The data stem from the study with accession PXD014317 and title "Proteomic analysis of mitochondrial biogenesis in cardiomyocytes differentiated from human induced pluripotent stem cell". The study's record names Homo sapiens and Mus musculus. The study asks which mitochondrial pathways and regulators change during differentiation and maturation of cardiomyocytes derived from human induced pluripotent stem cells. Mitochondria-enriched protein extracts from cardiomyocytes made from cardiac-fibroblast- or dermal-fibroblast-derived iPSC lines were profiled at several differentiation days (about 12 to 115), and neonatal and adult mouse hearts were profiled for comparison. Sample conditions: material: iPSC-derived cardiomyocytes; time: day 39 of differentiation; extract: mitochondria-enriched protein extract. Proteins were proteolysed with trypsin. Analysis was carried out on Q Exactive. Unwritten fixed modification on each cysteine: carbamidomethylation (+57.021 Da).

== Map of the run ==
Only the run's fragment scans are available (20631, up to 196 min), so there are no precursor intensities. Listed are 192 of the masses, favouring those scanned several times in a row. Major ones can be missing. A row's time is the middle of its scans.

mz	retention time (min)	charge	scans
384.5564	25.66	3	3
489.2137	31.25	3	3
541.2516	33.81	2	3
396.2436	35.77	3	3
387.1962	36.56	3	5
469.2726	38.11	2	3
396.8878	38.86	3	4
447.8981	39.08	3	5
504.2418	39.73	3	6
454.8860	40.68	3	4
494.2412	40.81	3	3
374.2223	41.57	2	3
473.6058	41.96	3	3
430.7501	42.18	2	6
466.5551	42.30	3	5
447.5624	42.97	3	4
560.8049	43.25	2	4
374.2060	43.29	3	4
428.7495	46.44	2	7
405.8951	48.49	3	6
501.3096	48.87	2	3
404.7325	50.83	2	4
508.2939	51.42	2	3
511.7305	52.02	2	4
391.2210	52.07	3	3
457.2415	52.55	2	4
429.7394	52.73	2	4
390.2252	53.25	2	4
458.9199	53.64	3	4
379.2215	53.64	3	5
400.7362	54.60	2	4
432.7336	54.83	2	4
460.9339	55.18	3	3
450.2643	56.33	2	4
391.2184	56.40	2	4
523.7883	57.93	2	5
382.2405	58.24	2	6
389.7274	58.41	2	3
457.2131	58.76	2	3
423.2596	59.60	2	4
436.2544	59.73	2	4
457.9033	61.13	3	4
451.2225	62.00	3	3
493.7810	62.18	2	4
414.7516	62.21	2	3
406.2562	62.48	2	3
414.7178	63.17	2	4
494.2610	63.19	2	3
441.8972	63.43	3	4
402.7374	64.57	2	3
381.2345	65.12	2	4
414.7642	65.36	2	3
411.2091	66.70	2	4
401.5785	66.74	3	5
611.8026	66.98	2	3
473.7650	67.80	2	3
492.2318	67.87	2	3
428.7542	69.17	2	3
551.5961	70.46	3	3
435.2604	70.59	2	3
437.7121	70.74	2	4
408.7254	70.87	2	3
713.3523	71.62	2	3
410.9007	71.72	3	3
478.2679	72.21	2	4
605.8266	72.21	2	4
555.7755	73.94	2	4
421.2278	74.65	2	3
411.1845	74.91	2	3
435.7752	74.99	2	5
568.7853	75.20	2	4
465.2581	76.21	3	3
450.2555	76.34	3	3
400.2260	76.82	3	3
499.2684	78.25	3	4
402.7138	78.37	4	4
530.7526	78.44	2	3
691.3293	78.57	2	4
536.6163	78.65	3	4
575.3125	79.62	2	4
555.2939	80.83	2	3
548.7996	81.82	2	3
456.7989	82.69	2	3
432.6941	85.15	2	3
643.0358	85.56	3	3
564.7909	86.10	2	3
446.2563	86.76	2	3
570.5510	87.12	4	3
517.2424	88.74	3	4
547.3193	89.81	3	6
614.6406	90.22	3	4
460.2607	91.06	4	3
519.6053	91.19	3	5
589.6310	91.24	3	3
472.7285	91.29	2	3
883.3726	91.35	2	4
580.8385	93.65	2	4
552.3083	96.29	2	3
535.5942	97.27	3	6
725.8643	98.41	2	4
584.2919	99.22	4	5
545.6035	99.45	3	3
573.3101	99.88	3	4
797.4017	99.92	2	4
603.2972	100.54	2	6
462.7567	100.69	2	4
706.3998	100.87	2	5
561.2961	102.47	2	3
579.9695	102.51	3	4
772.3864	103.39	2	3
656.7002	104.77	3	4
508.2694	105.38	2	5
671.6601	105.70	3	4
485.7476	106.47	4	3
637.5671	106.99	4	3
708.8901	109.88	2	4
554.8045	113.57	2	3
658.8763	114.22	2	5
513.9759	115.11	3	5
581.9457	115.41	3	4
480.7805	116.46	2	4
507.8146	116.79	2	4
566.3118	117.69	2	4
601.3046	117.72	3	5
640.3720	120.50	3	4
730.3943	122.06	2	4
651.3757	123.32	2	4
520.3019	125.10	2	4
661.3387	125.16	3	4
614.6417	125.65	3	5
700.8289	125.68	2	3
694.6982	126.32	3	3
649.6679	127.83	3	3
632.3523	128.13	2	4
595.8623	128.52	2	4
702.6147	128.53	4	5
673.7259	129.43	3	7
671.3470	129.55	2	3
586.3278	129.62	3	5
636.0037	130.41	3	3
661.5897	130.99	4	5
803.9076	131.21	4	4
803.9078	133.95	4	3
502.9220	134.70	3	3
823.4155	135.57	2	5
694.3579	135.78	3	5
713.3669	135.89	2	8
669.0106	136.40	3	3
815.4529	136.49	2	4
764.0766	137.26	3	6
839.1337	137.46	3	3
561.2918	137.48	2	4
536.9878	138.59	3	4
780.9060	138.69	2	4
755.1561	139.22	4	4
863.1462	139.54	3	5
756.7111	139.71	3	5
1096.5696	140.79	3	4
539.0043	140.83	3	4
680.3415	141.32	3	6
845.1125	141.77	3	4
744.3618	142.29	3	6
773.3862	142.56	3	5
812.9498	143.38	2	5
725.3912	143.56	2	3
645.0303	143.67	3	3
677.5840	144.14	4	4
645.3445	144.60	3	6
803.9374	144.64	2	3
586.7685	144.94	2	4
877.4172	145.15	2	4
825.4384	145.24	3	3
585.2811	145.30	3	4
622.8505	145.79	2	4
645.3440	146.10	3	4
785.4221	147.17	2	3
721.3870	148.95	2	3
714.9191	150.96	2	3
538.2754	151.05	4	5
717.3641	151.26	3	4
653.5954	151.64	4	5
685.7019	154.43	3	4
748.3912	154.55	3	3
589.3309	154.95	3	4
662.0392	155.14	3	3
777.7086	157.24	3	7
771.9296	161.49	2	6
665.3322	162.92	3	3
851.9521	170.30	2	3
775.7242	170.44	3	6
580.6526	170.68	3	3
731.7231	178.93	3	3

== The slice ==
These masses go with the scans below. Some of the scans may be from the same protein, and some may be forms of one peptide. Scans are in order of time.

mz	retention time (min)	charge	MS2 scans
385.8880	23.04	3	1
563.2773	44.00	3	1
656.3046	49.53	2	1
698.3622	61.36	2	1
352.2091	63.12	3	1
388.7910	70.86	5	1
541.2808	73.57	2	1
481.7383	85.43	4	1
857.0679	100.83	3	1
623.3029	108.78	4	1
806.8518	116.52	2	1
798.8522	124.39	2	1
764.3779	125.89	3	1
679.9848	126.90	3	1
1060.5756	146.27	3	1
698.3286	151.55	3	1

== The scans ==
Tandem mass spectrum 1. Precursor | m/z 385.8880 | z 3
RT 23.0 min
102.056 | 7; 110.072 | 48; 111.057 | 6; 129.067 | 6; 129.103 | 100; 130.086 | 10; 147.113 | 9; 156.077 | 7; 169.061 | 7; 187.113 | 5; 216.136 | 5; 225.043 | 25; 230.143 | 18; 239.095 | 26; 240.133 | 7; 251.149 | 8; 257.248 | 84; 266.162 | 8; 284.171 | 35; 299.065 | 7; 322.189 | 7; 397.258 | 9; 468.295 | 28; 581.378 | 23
Putative IDs:
1. SKGQSSLALHK: 99%
From: Ras-related protein Ral-B (RALB, P11234)
Peak assignments: 147.11 (y1 +K) | 284.17 (y2 +H) | 397.26 (y3 +L) | 468.30 (y4 +A) | 581.38 (y5 +L) | 216.14 (b2 +SK) | 129.10 (y1-H2O) | 130.09 (y1-NH3) | 266.16 (y2-H2O) | 322.19 (int(ALH)) | 110.07 (H immonium)

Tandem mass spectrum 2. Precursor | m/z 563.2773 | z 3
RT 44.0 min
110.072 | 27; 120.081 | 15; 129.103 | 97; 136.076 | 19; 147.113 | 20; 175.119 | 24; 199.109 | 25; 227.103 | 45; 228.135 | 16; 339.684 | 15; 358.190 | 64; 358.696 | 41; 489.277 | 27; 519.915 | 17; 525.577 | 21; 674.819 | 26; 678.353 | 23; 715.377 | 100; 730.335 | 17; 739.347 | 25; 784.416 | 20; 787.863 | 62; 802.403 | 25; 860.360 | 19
Putative IDs:
1. IPEESSDKSPETVNR: 99%
From: Muscular LMNA-interacting protein (MLIP, Q5VWP3)
Peak assignments: 175.12 (y1 +R) | 489.28 (y4 +TVN) | 715.38 (y6 +PE) | 358.19 (y6²⁺) | 802.40 (y7 +S) | 674.82 (y12²⁺) | 739.35 (y13²⁺ +E) | 787.86 (y14²⁺ +P) | 525.58 (y14³⁺) | 730.34 (y13-H2O²⁺) | 199.11 (int(PE-CO)) | 227.10 (int(PE))

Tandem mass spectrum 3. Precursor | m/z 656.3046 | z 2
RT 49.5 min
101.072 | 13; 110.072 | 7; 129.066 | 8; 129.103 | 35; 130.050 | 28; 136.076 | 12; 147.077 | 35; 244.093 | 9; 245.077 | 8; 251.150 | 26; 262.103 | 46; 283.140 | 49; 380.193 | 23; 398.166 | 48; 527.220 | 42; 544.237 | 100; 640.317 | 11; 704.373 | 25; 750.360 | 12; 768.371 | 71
Putative IDs:
1. IHEM(ox)LQPGQDQ: 99%
From: Apolipoprotein L2 (APOL2, Q9BQE5)
Peak assignments: 147.08 (y1 +Q) | 262.10 (y2 +D) | 544.24 (y5 +PGQ) | 251.15 (b2 +IH) | 380.19 (b3 +E) | 640.32 (b5 +M(ox)L) | 768.37 (b6 +Q) | 129.07 (y1-H2O) | 130.05 (y1-NH3) | 244.09 (y2-H2O) | 245.08 (y2-NH3) | 704.37 (b6-CH4SO) | 750.36 (b6-H2O) | 283.14 (int(QPG)) | 398.17 (int(PGQD)) | 101.07 (Q immonium) | 110.07 (H immonium)

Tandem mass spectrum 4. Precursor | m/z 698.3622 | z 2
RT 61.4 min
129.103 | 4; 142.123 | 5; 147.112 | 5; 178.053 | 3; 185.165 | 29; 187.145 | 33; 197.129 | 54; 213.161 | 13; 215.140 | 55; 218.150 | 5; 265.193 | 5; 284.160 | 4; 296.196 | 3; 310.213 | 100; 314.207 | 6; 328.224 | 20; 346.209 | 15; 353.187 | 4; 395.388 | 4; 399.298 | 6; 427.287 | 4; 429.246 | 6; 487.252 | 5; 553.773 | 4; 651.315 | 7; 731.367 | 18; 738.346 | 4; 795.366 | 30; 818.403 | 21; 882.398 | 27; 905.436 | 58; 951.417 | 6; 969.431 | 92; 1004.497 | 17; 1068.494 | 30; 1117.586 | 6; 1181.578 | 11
Putative IDs:
1. ITLVSSGSGTM(ox)GAAK: 99%
From: Flotillin-1 (FLOT1, O75955)
Peak assignments: 147.11 (y1 +K) | 218.15 (y2 +A) | 346.21 (y4 +GA) | 651.32 (y7 +GTM(ox)) | 738.35 (y8 +S) | 795.37 (y9 +G) | 882.40 (y10 +S) | 969.43 (y11 +S) | 1068.49 (y12 +V) | 1181.58 (y13 +L) | 215.14 (b2 +IT) | 328.22 (b3 +L) | 427.29 (b4 +V) | 129.10 (y1-H2O) | 429.25 (y5-CH4SO) | 731.37 (y9-CH4SO) | 818.40 (y10-CH4SO) | 905.44 (y11-CH4SO) | 951.42 (y11-H2O) | 1004.50 (y12-CH4SO) | 1117.59 (y13-CH4SO) | 197.13 (b2-H2O) | 310.21 (b3-H2O) | 187.15 (a2) | 399.30 (a4) | 185.17 (int(LV-CO)) | 213.16 (int(LV)) | 296.20 (int(TLV-H2O)) | 314.21 (int(TLV))

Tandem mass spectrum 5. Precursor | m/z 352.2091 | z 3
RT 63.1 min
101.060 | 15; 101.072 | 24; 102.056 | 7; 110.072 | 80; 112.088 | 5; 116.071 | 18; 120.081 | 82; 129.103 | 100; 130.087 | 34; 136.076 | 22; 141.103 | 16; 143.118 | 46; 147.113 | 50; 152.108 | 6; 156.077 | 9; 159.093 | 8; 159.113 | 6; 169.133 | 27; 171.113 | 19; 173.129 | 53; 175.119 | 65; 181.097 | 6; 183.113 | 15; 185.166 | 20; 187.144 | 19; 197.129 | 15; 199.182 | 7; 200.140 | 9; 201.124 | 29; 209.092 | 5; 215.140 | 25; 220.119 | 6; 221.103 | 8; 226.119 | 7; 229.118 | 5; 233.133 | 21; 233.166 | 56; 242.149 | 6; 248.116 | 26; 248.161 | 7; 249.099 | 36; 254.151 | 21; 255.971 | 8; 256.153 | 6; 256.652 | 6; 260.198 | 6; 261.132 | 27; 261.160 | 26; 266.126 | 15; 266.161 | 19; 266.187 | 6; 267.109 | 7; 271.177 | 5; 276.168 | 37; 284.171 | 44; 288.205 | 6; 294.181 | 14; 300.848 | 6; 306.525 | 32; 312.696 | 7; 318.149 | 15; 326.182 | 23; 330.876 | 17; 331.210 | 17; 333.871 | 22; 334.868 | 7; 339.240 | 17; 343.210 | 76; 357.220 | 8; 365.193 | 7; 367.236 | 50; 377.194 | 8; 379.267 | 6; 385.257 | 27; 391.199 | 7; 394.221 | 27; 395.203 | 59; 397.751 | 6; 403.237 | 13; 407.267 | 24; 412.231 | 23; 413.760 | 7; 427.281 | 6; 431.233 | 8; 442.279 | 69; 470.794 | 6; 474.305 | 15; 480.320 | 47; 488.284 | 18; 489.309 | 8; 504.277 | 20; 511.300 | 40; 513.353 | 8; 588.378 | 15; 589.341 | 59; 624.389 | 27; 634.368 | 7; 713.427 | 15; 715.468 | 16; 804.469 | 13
Putative IDs:
1. M(ox)LGILVQHK: 99%
From: D-glutamate cyclase, mitochondrial (DGLUCY, Q7Z3D6)
Peak assignments: 147.11 (y1 +K) | 284.17 (y2 +H) | 412.23 (y3 +Q) | 511.30 (y4 +V) | 256.15 (y4²⁺) | 624.39 (y5 +L) | 312.70 (y5²⁺) | 397.75 (y7²⁺ +GI) | 318.15 (b3 +M(ox)LG) | 431.23 (b4 +I) | 129.10 (y1-H2O) | 130.09 (y1-NH3) | 266.16 (y2-H2O) | 394.22 (y3-H2O) | 395.20 (y3-NH3) | 197.13 (b2-CH4SO) | 254.15 (b3-CH4SO) | 367.24 (b4-CH4SO) | 480.32 (b5-CH4SO) | 233.13 (a2) | 403.24 (a4) | 330.88 (p-CH4SO³⁺) | 101.07 (Q immonium) | 110.07 (H immonium) | 331.21 (p-CH4SO³⁺ isotope)

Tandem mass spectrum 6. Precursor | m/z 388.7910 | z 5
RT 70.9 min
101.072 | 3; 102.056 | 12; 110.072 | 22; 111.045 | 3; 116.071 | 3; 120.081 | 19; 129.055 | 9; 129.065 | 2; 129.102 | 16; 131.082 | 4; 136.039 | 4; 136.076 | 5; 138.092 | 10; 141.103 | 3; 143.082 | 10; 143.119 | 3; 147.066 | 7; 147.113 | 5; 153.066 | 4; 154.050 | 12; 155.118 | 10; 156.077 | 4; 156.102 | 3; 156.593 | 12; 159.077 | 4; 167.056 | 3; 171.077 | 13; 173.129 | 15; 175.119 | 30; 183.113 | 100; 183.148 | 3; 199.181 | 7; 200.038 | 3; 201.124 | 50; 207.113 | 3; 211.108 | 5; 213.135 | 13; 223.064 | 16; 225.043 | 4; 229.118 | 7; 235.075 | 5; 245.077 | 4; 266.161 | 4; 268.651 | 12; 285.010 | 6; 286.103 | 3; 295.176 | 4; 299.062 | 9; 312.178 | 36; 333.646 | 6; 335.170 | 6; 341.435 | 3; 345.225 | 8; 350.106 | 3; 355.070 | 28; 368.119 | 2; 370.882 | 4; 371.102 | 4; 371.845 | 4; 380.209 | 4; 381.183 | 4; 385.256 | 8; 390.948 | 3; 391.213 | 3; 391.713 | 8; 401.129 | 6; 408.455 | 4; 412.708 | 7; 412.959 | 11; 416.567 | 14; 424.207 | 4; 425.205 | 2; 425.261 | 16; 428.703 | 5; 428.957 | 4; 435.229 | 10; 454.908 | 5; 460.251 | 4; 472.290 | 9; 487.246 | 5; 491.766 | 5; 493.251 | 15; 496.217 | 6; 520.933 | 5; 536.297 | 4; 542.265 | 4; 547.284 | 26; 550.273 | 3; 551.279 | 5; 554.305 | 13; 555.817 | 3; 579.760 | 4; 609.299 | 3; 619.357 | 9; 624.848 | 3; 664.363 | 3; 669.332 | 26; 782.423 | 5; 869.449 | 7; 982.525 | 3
Putative IDs:
1. EVSM(ox)DDHKLSLDELHR: 99%
From: Sodium/potassium-transporting ATPase subunit alpha-1 (ATP1A1, P05023)
Peak assignments: 175.12 (y1 +R) | 312.18 (y2 +H) | 156.59 (y2²⁺) | 425.26 (y3 +L) | 213.14 (y3²⁺) | 554.31 (y4 +E) | 669.33 (y5 +D) | 335.17 (y5²⁺) | 782.42 (y6 +L) | 391.71 (y6²⁺) | 869.45 (y7 +S) | 435.23 (y7²⁺) | 982.53 (y8 +L) | 491.77 (y8²⁺) | 555.82 (y9²⁺ +K) | 370.88 (y9³⁺) | 416.57 (y10³⁺ +H) | 454.91 (y11³⁺ +D) | 493.25 (y12³⁺ +D) | 542.27 (y13³⁺ +M(ox)) | 229.12 (b2 +EV) | 579.76 (b10²⁺) | 536.30 (y4-H2O) | 268.65 (y4-H2O²⁺) | 211.11 (b2-H2O) | 102.06 (a1) | 201.12 (a2) | 368.12 (int(DDH)) | 496.22 (int(DDHK)) | 110.07 (H immonium)

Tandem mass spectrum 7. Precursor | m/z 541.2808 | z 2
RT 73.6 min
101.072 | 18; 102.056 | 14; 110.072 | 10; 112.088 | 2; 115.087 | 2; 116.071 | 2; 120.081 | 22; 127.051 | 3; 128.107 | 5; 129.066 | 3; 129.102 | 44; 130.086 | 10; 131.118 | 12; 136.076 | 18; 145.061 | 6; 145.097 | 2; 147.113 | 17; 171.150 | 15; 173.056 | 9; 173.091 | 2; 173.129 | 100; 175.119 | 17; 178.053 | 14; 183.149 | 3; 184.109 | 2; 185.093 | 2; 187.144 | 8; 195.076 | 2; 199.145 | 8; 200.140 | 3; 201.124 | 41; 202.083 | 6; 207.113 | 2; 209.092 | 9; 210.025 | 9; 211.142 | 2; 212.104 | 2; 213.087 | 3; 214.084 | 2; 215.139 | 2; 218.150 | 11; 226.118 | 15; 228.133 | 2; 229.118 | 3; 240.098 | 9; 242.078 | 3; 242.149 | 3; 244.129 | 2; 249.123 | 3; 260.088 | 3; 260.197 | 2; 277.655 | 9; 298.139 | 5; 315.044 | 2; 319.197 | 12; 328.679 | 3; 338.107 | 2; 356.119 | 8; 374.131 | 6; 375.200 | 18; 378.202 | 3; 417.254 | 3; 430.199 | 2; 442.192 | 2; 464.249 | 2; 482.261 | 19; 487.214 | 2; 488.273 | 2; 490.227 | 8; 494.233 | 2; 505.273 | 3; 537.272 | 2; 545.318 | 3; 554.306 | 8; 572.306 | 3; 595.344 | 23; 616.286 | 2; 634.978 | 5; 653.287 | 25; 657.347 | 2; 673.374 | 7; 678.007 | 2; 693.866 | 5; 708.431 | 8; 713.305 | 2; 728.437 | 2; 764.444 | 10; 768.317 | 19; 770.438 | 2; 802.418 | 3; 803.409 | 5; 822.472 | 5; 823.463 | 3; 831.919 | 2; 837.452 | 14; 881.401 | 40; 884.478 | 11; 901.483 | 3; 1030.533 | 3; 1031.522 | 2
Putative IDs:
1. DGSNIIYTAK: 99%
From: DnaJ homolog subfamily B member 4 (DNAJB4, Q9UDY4)
Peak assignments: 147.11 (y1 +K) | 218.15 (y2 +A) | 319.20 (y3 +T) | 482.26 (y4 +Y) | 595.34 (y5 +I) | 708.43 (y6 +I) | 822.47 (y7 +N) | 173.06 (b2 +DG) | 260.09 (b3 +S) | 374.13 (b4 +N) | 487.21 (b5 +I) | 129.10 (y1-H2O) | 130.09 (y1-NH3) | 200.14 (y2-H2O) | 201.12 (y2-NH3) | 464.25 (y4-H2O) | 242.08 (b3-H2O) | 356.12 (b4-H2O) | 145.06 (a2) | 378.20 (int(IYT)) | 136.08 (Y immonium)

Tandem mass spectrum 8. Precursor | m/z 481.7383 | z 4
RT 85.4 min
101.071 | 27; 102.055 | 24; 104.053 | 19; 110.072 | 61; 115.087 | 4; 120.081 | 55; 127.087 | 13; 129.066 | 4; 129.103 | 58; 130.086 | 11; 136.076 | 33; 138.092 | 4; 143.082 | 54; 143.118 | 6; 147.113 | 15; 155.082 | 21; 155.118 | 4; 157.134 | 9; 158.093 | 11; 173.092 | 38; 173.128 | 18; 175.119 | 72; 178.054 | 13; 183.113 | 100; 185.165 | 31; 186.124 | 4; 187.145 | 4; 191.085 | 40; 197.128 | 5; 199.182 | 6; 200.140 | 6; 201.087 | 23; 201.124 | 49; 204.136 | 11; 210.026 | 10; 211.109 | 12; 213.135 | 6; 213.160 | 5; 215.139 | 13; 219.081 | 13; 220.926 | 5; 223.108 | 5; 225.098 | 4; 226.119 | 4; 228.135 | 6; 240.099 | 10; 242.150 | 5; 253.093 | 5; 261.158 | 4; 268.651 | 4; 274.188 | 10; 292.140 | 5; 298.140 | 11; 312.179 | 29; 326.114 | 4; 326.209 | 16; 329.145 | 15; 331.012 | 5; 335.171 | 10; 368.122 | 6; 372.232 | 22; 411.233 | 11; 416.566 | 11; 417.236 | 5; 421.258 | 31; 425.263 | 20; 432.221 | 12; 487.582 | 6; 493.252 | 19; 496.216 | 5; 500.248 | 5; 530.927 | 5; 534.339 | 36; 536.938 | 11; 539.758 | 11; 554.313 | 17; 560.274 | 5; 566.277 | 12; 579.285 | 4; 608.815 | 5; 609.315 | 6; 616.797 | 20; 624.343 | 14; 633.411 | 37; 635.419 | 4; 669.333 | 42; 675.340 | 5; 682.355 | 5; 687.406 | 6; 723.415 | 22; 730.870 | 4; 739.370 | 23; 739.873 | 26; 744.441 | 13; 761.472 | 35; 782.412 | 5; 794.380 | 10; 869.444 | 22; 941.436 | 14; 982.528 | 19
Relative to scan 6, this peptide measures about 15.99 Da lighter. Shared peaks include scan 6's y4, y5, y5²⁺, y6, y7, y8, y10³⁺ and y12³⁺. Shifted by that mass, divided by the ion's charge: that scan's y13³⁺ to 536.94.
Putative IDs:
1. EVSMDDHKLSLDELHR: 99%
From: Sodium/potassium-transporting ATPase subunit alpha-1 (ATP1A1, P05023)
Peak assignments: 175.12 (y1 +R) | 312.18 (y2 +H) | 425.26 (y3 +L) | 213.14 (y3²⁺) | 554.31 (y4 +E) | 669.33 (y5 +D) | 335.17 (y5²⁺) | 782.41 (y6 +L) | 869.44 (y7 +S) | 982.53 (y8 +L) | 624.34 (y10²⁺ +HK) | 416.57 (y10³⁺) | 739.37 (y12²⁺ +DD) | 493.25 (y12³⁺) | 536.94 (y13³⁺ +M) | 158.09 (y1-NH3) | 268.65 (y4-H2O²⁺) | 730.87 (y12-NH3²⁺) | 211.11 (b2-H2O) | 298.14 (b3-H2O) | 102.06 (a1) | 201.12 (a2) | 368.12 (int(DDH)) | 496.22 (int(DDHK)) | 104.05 (M immonium) | 110.07 (H immonium) | 739.87 (y12²⁺ isotope)

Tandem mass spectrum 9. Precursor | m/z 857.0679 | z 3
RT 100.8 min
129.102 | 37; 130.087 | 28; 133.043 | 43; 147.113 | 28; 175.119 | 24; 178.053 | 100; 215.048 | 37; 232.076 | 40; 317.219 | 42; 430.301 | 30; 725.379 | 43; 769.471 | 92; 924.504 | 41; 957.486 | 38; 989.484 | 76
Putative IDs:
1. ACCSLGGEQGQPVHM(ox)GDPELLGIK: 90%
From: D-glutamate cyclase, mitochondrial (DGLUCY, Q7Z3D6)
Peak assignments: 147.11 (y1 +K) | 317.22 (y3 +GI) | 430.30 (y4 +L) | 769.47 (y7 +PEL) | 989.48 (y19²⁺) | 232.08 (b2 +AC) | 129.10 (y1-H2O) | 130.09 (y1-NH3) | 924.50 (y9-NH3) | 957.49 (y19-CH4SO²⁺) | 133.04 (C(cam) immonium)

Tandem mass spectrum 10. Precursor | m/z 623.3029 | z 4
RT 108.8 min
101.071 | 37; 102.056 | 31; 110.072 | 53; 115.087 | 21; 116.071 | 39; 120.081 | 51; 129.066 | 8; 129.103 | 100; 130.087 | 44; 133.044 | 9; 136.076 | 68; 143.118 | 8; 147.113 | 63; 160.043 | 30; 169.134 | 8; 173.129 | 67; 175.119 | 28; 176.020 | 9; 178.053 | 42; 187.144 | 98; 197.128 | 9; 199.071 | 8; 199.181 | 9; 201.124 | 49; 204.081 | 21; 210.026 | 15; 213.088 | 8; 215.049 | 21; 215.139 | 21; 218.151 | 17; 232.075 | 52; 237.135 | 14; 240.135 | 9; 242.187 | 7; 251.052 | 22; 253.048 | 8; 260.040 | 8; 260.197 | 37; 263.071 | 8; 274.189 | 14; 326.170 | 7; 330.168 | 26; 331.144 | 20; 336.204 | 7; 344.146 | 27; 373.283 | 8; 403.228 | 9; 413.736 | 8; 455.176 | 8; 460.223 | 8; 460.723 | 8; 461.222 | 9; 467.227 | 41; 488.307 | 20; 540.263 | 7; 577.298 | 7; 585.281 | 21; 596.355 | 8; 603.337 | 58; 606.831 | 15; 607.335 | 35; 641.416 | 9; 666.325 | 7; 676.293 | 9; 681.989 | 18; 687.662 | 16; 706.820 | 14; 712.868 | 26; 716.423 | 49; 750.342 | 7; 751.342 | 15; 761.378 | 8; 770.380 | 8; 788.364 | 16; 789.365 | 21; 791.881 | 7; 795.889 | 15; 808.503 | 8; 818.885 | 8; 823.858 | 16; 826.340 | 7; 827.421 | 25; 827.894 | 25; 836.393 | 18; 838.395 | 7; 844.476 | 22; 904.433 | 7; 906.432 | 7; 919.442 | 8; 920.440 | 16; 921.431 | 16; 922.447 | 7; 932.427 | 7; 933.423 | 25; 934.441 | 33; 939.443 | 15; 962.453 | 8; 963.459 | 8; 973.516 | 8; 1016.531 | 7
Putative IDs:
1. ACVVHGSDLKDM(ox)TSEQLDDILK: 99%
From: Sodium/potassium-transporting ATPase subunit alpha-1 (ATP1A1, P05023)
Peak assignments: 147.11 (y1 +K) | 260.20 (y2 +L) | 373.28 (y3 +I) | 187.14 (y3²⁺) | 488.31 (y4 +D) | 603.34 (y5 +D) | 716.42 (y6 +L) | 844.48 (y7 +Q) | 973.52 (y8 +E) | 962.45 (y17²⁺) | 687.66 (y18³⁺ +H) | 232.08 (b2 +AC) | 331.14 (b3 +V) | 826.34 (b8) | 939.44 (b9 +L) | 823.86 (b15²⁺) | 129.10 (y1-H2O) | 130.09 (y1-NH3) | 242.19 (y2-H2O) | 413.74 (y7-H2O²⁺) | 921.43 (b9-H2O) | 461.22 (b9-H2O²⁺) | 706.82 (b13-H2O²⁺) | 750.34 (b14-H2O²⁺) | 204.08 (a2) | 336.20 (int(VVH)) | 344.15 (int(LDD)) | 101.07 (Q immonium) | 102.06 (E immonium) | 110.07 (H immonium) | 133.04 (C(cam) immonium)

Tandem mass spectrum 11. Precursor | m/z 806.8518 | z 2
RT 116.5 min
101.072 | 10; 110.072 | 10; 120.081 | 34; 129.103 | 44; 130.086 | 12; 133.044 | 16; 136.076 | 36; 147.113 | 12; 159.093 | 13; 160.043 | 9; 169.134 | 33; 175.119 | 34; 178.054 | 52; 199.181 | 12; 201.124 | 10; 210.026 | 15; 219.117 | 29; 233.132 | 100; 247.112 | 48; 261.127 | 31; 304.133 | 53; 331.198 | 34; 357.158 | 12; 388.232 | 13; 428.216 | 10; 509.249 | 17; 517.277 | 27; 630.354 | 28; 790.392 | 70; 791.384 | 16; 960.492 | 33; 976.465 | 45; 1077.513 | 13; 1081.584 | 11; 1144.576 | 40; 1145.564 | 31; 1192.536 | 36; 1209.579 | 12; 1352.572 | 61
Putative IDs:
1. M(ox)LCDTWCIEAAAR: 99%
From: Very long-chain specific acyl-CoA dehydrogenase, mitochondrial (ACADVL, P49748)
Peak assignments: 175.12 (y1 +R) | 388.23 (y4 +AAA) | 517.28 (y5 +E) | 630.35 (y6 +I) | 790.39 (y7 +C) | 976.47 (y8 +W) | 1077.51 (y9 +T) | 1192.54 (y10 +D) | 1352.57 (y11 +C) | 261.13 (b2 +M(ox)L) | 357.16 (b3-CH4SO) | 233.13 (a2) | 133.04 (C(cam) immonium) | 159.09 (W immonium)

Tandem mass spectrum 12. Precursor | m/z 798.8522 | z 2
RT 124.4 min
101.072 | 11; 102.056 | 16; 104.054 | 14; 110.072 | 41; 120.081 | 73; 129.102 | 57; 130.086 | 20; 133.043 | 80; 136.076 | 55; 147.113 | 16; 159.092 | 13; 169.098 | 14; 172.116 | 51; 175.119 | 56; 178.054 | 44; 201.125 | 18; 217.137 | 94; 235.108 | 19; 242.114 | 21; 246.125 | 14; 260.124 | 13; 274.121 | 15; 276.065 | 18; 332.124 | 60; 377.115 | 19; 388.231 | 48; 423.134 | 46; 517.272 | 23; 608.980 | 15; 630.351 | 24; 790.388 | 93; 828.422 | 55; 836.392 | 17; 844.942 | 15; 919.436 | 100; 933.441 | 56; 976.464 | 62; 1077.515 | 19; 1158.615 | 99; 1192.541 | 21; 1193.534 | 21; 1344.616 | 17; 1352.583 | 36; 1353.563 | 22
Relative to scan 11, the neutral mass is about 16.00 Da lighter. Shared peaks include that scan's y4, y5, y6, y7, y8, y9, y10 and y11.
Putative IDs:
1. MLCDTWCIEAAAR: 99%
From: Very long-chain specific acyl-CoA dehydrogenase, mitochondrial (ACADVL, P49748)
Peak assignments: 175.12 (y1 +R) | 388.23 (y4 +AAA) | 517.27 (y5 +E) | 630.35 (y6 +I) | 790.39 (y7 +C) | 976.46 (y8 +W) | 1077.52 (y9 +T) | 1192.54 (y10 +D) | 1352.58 (y11 +C) | 217.14 (a2) | 377.12 (int(CDT)) | 102.06 (E immonium) | 104.05 (M immonium) | 133.04 (C(cam) immonium) | 159.09 (W immonium)

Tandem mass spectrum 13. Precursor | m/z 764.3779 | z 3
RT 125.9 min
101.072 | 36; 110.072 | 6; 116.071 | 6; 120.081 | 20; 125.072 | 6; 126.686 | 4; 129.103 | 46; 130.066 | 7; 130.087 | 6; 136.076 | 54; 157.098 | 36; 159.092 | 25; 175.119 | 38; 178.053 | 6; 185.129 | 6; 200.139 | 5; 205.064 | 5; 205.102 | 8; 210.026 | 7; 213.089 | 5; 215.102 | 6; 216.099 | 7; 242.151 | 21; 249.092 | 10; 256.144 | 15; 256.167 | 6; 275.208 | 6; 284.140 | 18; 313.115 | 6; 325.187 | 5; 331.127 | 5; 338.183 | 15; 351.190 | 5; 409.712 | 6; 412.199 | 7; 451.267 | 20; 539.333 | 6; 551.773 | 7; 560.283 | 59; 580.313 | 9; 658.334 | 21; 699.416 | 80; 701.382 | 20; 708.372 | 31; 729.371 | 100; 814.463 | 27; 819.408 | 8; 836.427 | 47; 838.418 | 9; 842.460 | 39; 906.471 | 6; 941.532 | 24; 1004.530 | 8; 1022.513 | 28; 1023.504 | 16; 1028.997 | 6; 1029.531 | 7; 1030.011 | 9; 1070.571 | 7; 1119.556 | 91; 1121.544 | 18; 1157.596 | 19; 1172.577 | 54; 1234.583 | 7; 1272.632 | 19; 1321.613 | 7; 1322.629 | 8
Putative IDs:
1. IREGMAALQSDPWQQELYR: 99%
From: Very long-chain specific acyl-CoA dehydrogenase, mitochondrial (ACADVL, P49748)
Peak assignments: 175.12 (y1 +R) | 338.18 (y2 +Y) | 451.27 (y3 +L) | 580.31 (y4 +E) | 708.37 (y5 +Q) | 836.43 (y6 +Q) | 1022.51 (y7 +W) | 1119.56 (y8 +P) | 560.28 (y8²⁺) | 1234.58 (y9 +D) | 1321.61 (y10 +S) | 658.33 (b6) | 729.37 (b7 +A) | 842.46 (b8 +L) | 1172.58 (b11 +QSD) | 819.41 (y6-NH3) | 409.71 (y6-H2O²⁺) | 551.77 (y8-NH3²⁺) | 814.46 (a8) | 185.13 (int(AL)) | 213.09 (int(DP)) | 216.10 (int(QS)) | 242.15 (int(LQ)) | 256.14 (int(PW-CO)) | 256.17 (int(AAL)) | 284.14 (int(PW)) | 313.12 (int(QSD-H2O)) | 331.13 (int(QSD)) | 412.20 (int(PWQ)) | 101.07 (Q immonium) | 136.08 (Y immonium) | 159.09 (W immonium)

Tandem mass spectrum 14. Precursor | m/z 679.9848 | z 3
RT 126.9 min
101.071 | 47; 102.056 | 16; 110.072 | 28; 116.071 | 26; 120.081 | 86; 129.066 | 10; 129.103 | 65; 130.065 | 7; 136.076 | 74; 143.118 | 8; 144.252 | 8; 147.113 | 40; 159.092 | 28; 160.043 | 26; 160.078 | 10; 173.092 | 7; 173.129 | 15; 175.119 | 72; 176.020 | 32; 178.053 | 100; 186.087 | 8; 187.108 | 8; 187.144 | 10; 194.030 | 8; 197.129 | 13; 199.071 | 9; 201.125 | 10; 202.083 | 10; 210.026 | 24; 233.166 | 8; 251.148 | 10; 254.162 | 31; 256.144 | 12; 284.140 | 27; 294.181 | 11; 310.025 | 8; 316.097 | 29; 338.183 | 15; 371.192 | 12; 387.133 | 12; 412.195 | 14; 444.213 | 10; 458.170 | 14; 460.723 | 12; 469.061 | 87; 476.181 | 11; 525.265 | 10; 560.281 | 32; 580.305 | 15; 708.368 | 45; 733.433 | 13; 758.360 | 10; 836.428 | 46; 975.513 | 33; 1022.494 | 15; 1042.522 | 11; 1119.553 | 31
Compared with scan 13, this peptide measures about 253.18 Da lighter. Shared peaks include that scan's y1, y2, y4, y5, y6, y7, y8 and y8²⁺. Shifted by that mass: that scan's b7 to 476.18 (b5 here).
Putative IDs:
1. EGM(ox)AALQSDPWQQELYR: 99%
From: Very long-chain specific acyl-CoA dehydrogenase, mitochondrial (ACADVL, P49748)
Peak assignments: 175.12 (y1 +R) | 338.18 (y2 +Y) | 580.31 (y4 +EL) | 708.37 (y5 +Q) | 836.43 (y6 +Q) | 1022.49 (y7 +W) | 1119.55 (y8 +P) | 560.28 (y8²⁺) | 476.18 (b5) | 316.10 (b3-H2O) | 387.13 (b4-H2O) | 458.17 (b5-H2O) | 525.27 (b6-CH4SO) | 102.06 (a1) | 371.19 (int(QEL)) | 412.20 (int(PWQ)) | 101.07 (Q immonium) | 136.08 (Y immonium) | 159.09 (W immonium)

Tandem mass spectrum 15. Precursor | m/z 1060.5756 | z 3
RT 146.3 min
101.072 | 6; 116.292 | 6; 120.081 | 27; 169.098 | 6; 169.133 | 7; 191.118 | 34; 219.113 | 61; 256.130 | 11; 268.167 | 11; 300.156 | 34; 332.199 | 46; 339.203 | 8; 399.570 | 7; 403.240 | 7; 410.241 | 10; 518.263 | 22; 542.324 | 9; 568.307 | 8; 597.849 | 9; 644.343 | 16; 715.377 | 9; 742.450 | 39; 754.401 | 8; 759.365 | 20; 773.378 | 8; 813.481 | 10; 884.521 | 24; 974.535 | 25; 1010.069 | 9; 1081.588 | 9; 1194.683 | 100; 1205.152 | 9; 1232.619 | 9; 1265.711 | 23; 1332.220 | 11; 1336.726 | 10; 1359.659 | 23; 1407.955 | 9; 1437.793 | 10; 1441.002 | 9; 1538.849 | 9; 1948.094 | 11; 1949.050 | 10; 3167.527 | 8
Putative IDs:
1. AFLADPSAFVAAAPVAAATTAAPAAAAAPAKVEAK: 90%
From: Large ribosomal subunit protein uL10 (RPLP0, P05388)
Peak assignments: 742.45 (y7) | 813.48 (y8 +A) | 884.52 (y9 +A) | 1194.68 (y13) | 597.85 (y13²⁺) | 1265.71 (y14 +A) | 1437.79 (y16 +TA) | 1538.85 (y17 +T) | 1948.09 (y22) | 974.54 (y22²⁺) | 1010.07 (y23²⁺ +A) | 219.11 (b2 +AF) | 332.20 (b3 +L) | 403.24 (b4 +A) | 518.26 (b5 +D) | 773.38 (b8 +PSA) | 1232.62 (b13) | 191.12 (a2) | 169.10 (int(AP)) | 256.13 (int(PSA)) | 268.17 (int(APV)) | 300.16 (int(LAD)) | 339.20 (int(AAPV)) | 410.24 (int(PVAAA)) | 120.08 (F immonium)

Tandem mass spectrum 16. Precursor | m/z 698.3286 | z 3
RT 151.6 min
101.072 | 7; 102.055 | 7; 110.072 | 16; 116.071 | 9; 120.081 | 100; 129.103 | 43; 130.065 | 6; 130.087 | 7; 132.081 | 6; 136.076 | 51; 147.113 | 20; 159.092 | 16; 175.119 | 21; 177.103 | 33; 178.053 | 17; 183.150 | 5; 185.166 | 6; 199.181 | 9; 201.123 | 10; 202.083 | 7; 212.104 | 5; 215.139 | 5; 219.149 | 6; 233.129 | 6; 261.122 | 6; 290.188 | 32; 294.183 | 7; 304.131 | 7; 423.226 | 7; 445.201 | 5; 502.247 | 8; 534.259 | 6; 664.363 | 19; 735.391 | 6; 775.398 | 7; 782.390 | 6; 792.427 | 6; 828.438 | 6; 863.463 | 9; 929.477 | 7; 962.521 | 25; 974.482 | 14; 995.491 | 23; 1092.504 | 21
Putative IDs:
1. GSSNVFSM(ox)FEQAQIQEFK: 90%
From: Myosin regulatory light chain 2, atrial isoform (MYL7, Q01449)
Peak assignments: 147.11 (y1 +K) | 294.18 (y2 +F) | 423.23 (y3 +E) | 664.36 (y5 +IQ) | 792.43 (y6 +Q) | 863.46 (y7 +A) | 445.20 (b5) | 129.10 (y1-H2O) | 130.09 (y1-NH3) | 534.26 (y4-NH3) | 775.40 (y6-NH3) | 974.48 (y8-NH3) | 101.07 (Q immonium) | 102.06 (E immonium) | 120.08 (F immonium)

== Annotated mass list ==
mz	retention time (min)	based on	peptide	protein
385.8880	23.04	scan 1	SKGQSSLALHK	RALB
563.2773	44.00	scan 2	IPEESSDKSPETVNR	MLIP
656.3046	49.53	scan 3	IHEM(ox)LQPGQDQ	APOL2
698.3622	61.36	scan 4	ITLVSSGSGTM(ox)GAAK	FLOT1
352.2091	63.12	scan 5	M(ox)LGILVQHK	DGLUCY
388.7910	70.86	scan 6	EVSM(ox)DDHKLSLDELHR	ATP1A1
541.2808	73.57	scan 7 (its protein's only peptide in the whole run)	DGSNIIYTAK	DNAJB4 (rests on one peptide)
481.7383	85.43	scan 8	EVSMDDHKLSLDELHR	ATP1A1
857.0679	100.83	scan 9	ACCSLGGEQGQPVHM(ox)GDPELLGIK	DGLUCY
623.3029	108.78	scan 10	ACVVHGSDLKDM(ox)TSEQLDDILK	ATP1A1
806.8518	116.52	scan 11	M(ox)LCDTWCIEAAAR	ACADVL
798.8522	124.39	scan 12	MLCDTWCIEAAAR	ACADVL
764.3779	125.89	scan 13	IREGMAALQSDPWQQELYR	ACADVL
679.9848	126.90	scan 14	EGM(ox)AALQSDPWQQELYR	ACADVL
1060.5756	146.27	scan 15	AFLADPSAFVAAAPVAAATTAAPAAAAAPAKVEAK	RPLP0
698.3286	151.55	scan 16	GSSNVFSM(ox)FEQAQIQEFK	MYL7

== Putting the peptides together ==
- Scans 5 and 9: 2 peptides of D-glutamate cyclase, mitochondrial (DGLUCY, Q7Z3D6). These scans cover residues 180-203 and 571-579 of its 616 residues.
- Scans 6, 8 and 10: 2 peptides of Sodium/potassium-transporting ATPase subunit alpha-1 (ATP1A1, P05023). These scans cover residues 38-53 and 662-683 of its 1023 residues.
- Scans 11, 12, 13 and 14: 3 peptides of Very long-chain specific acyl-CoA dehydrogenase, mitochondrial (ACADVL, P49748). These scans cover residues 601-632 of its 655 residues.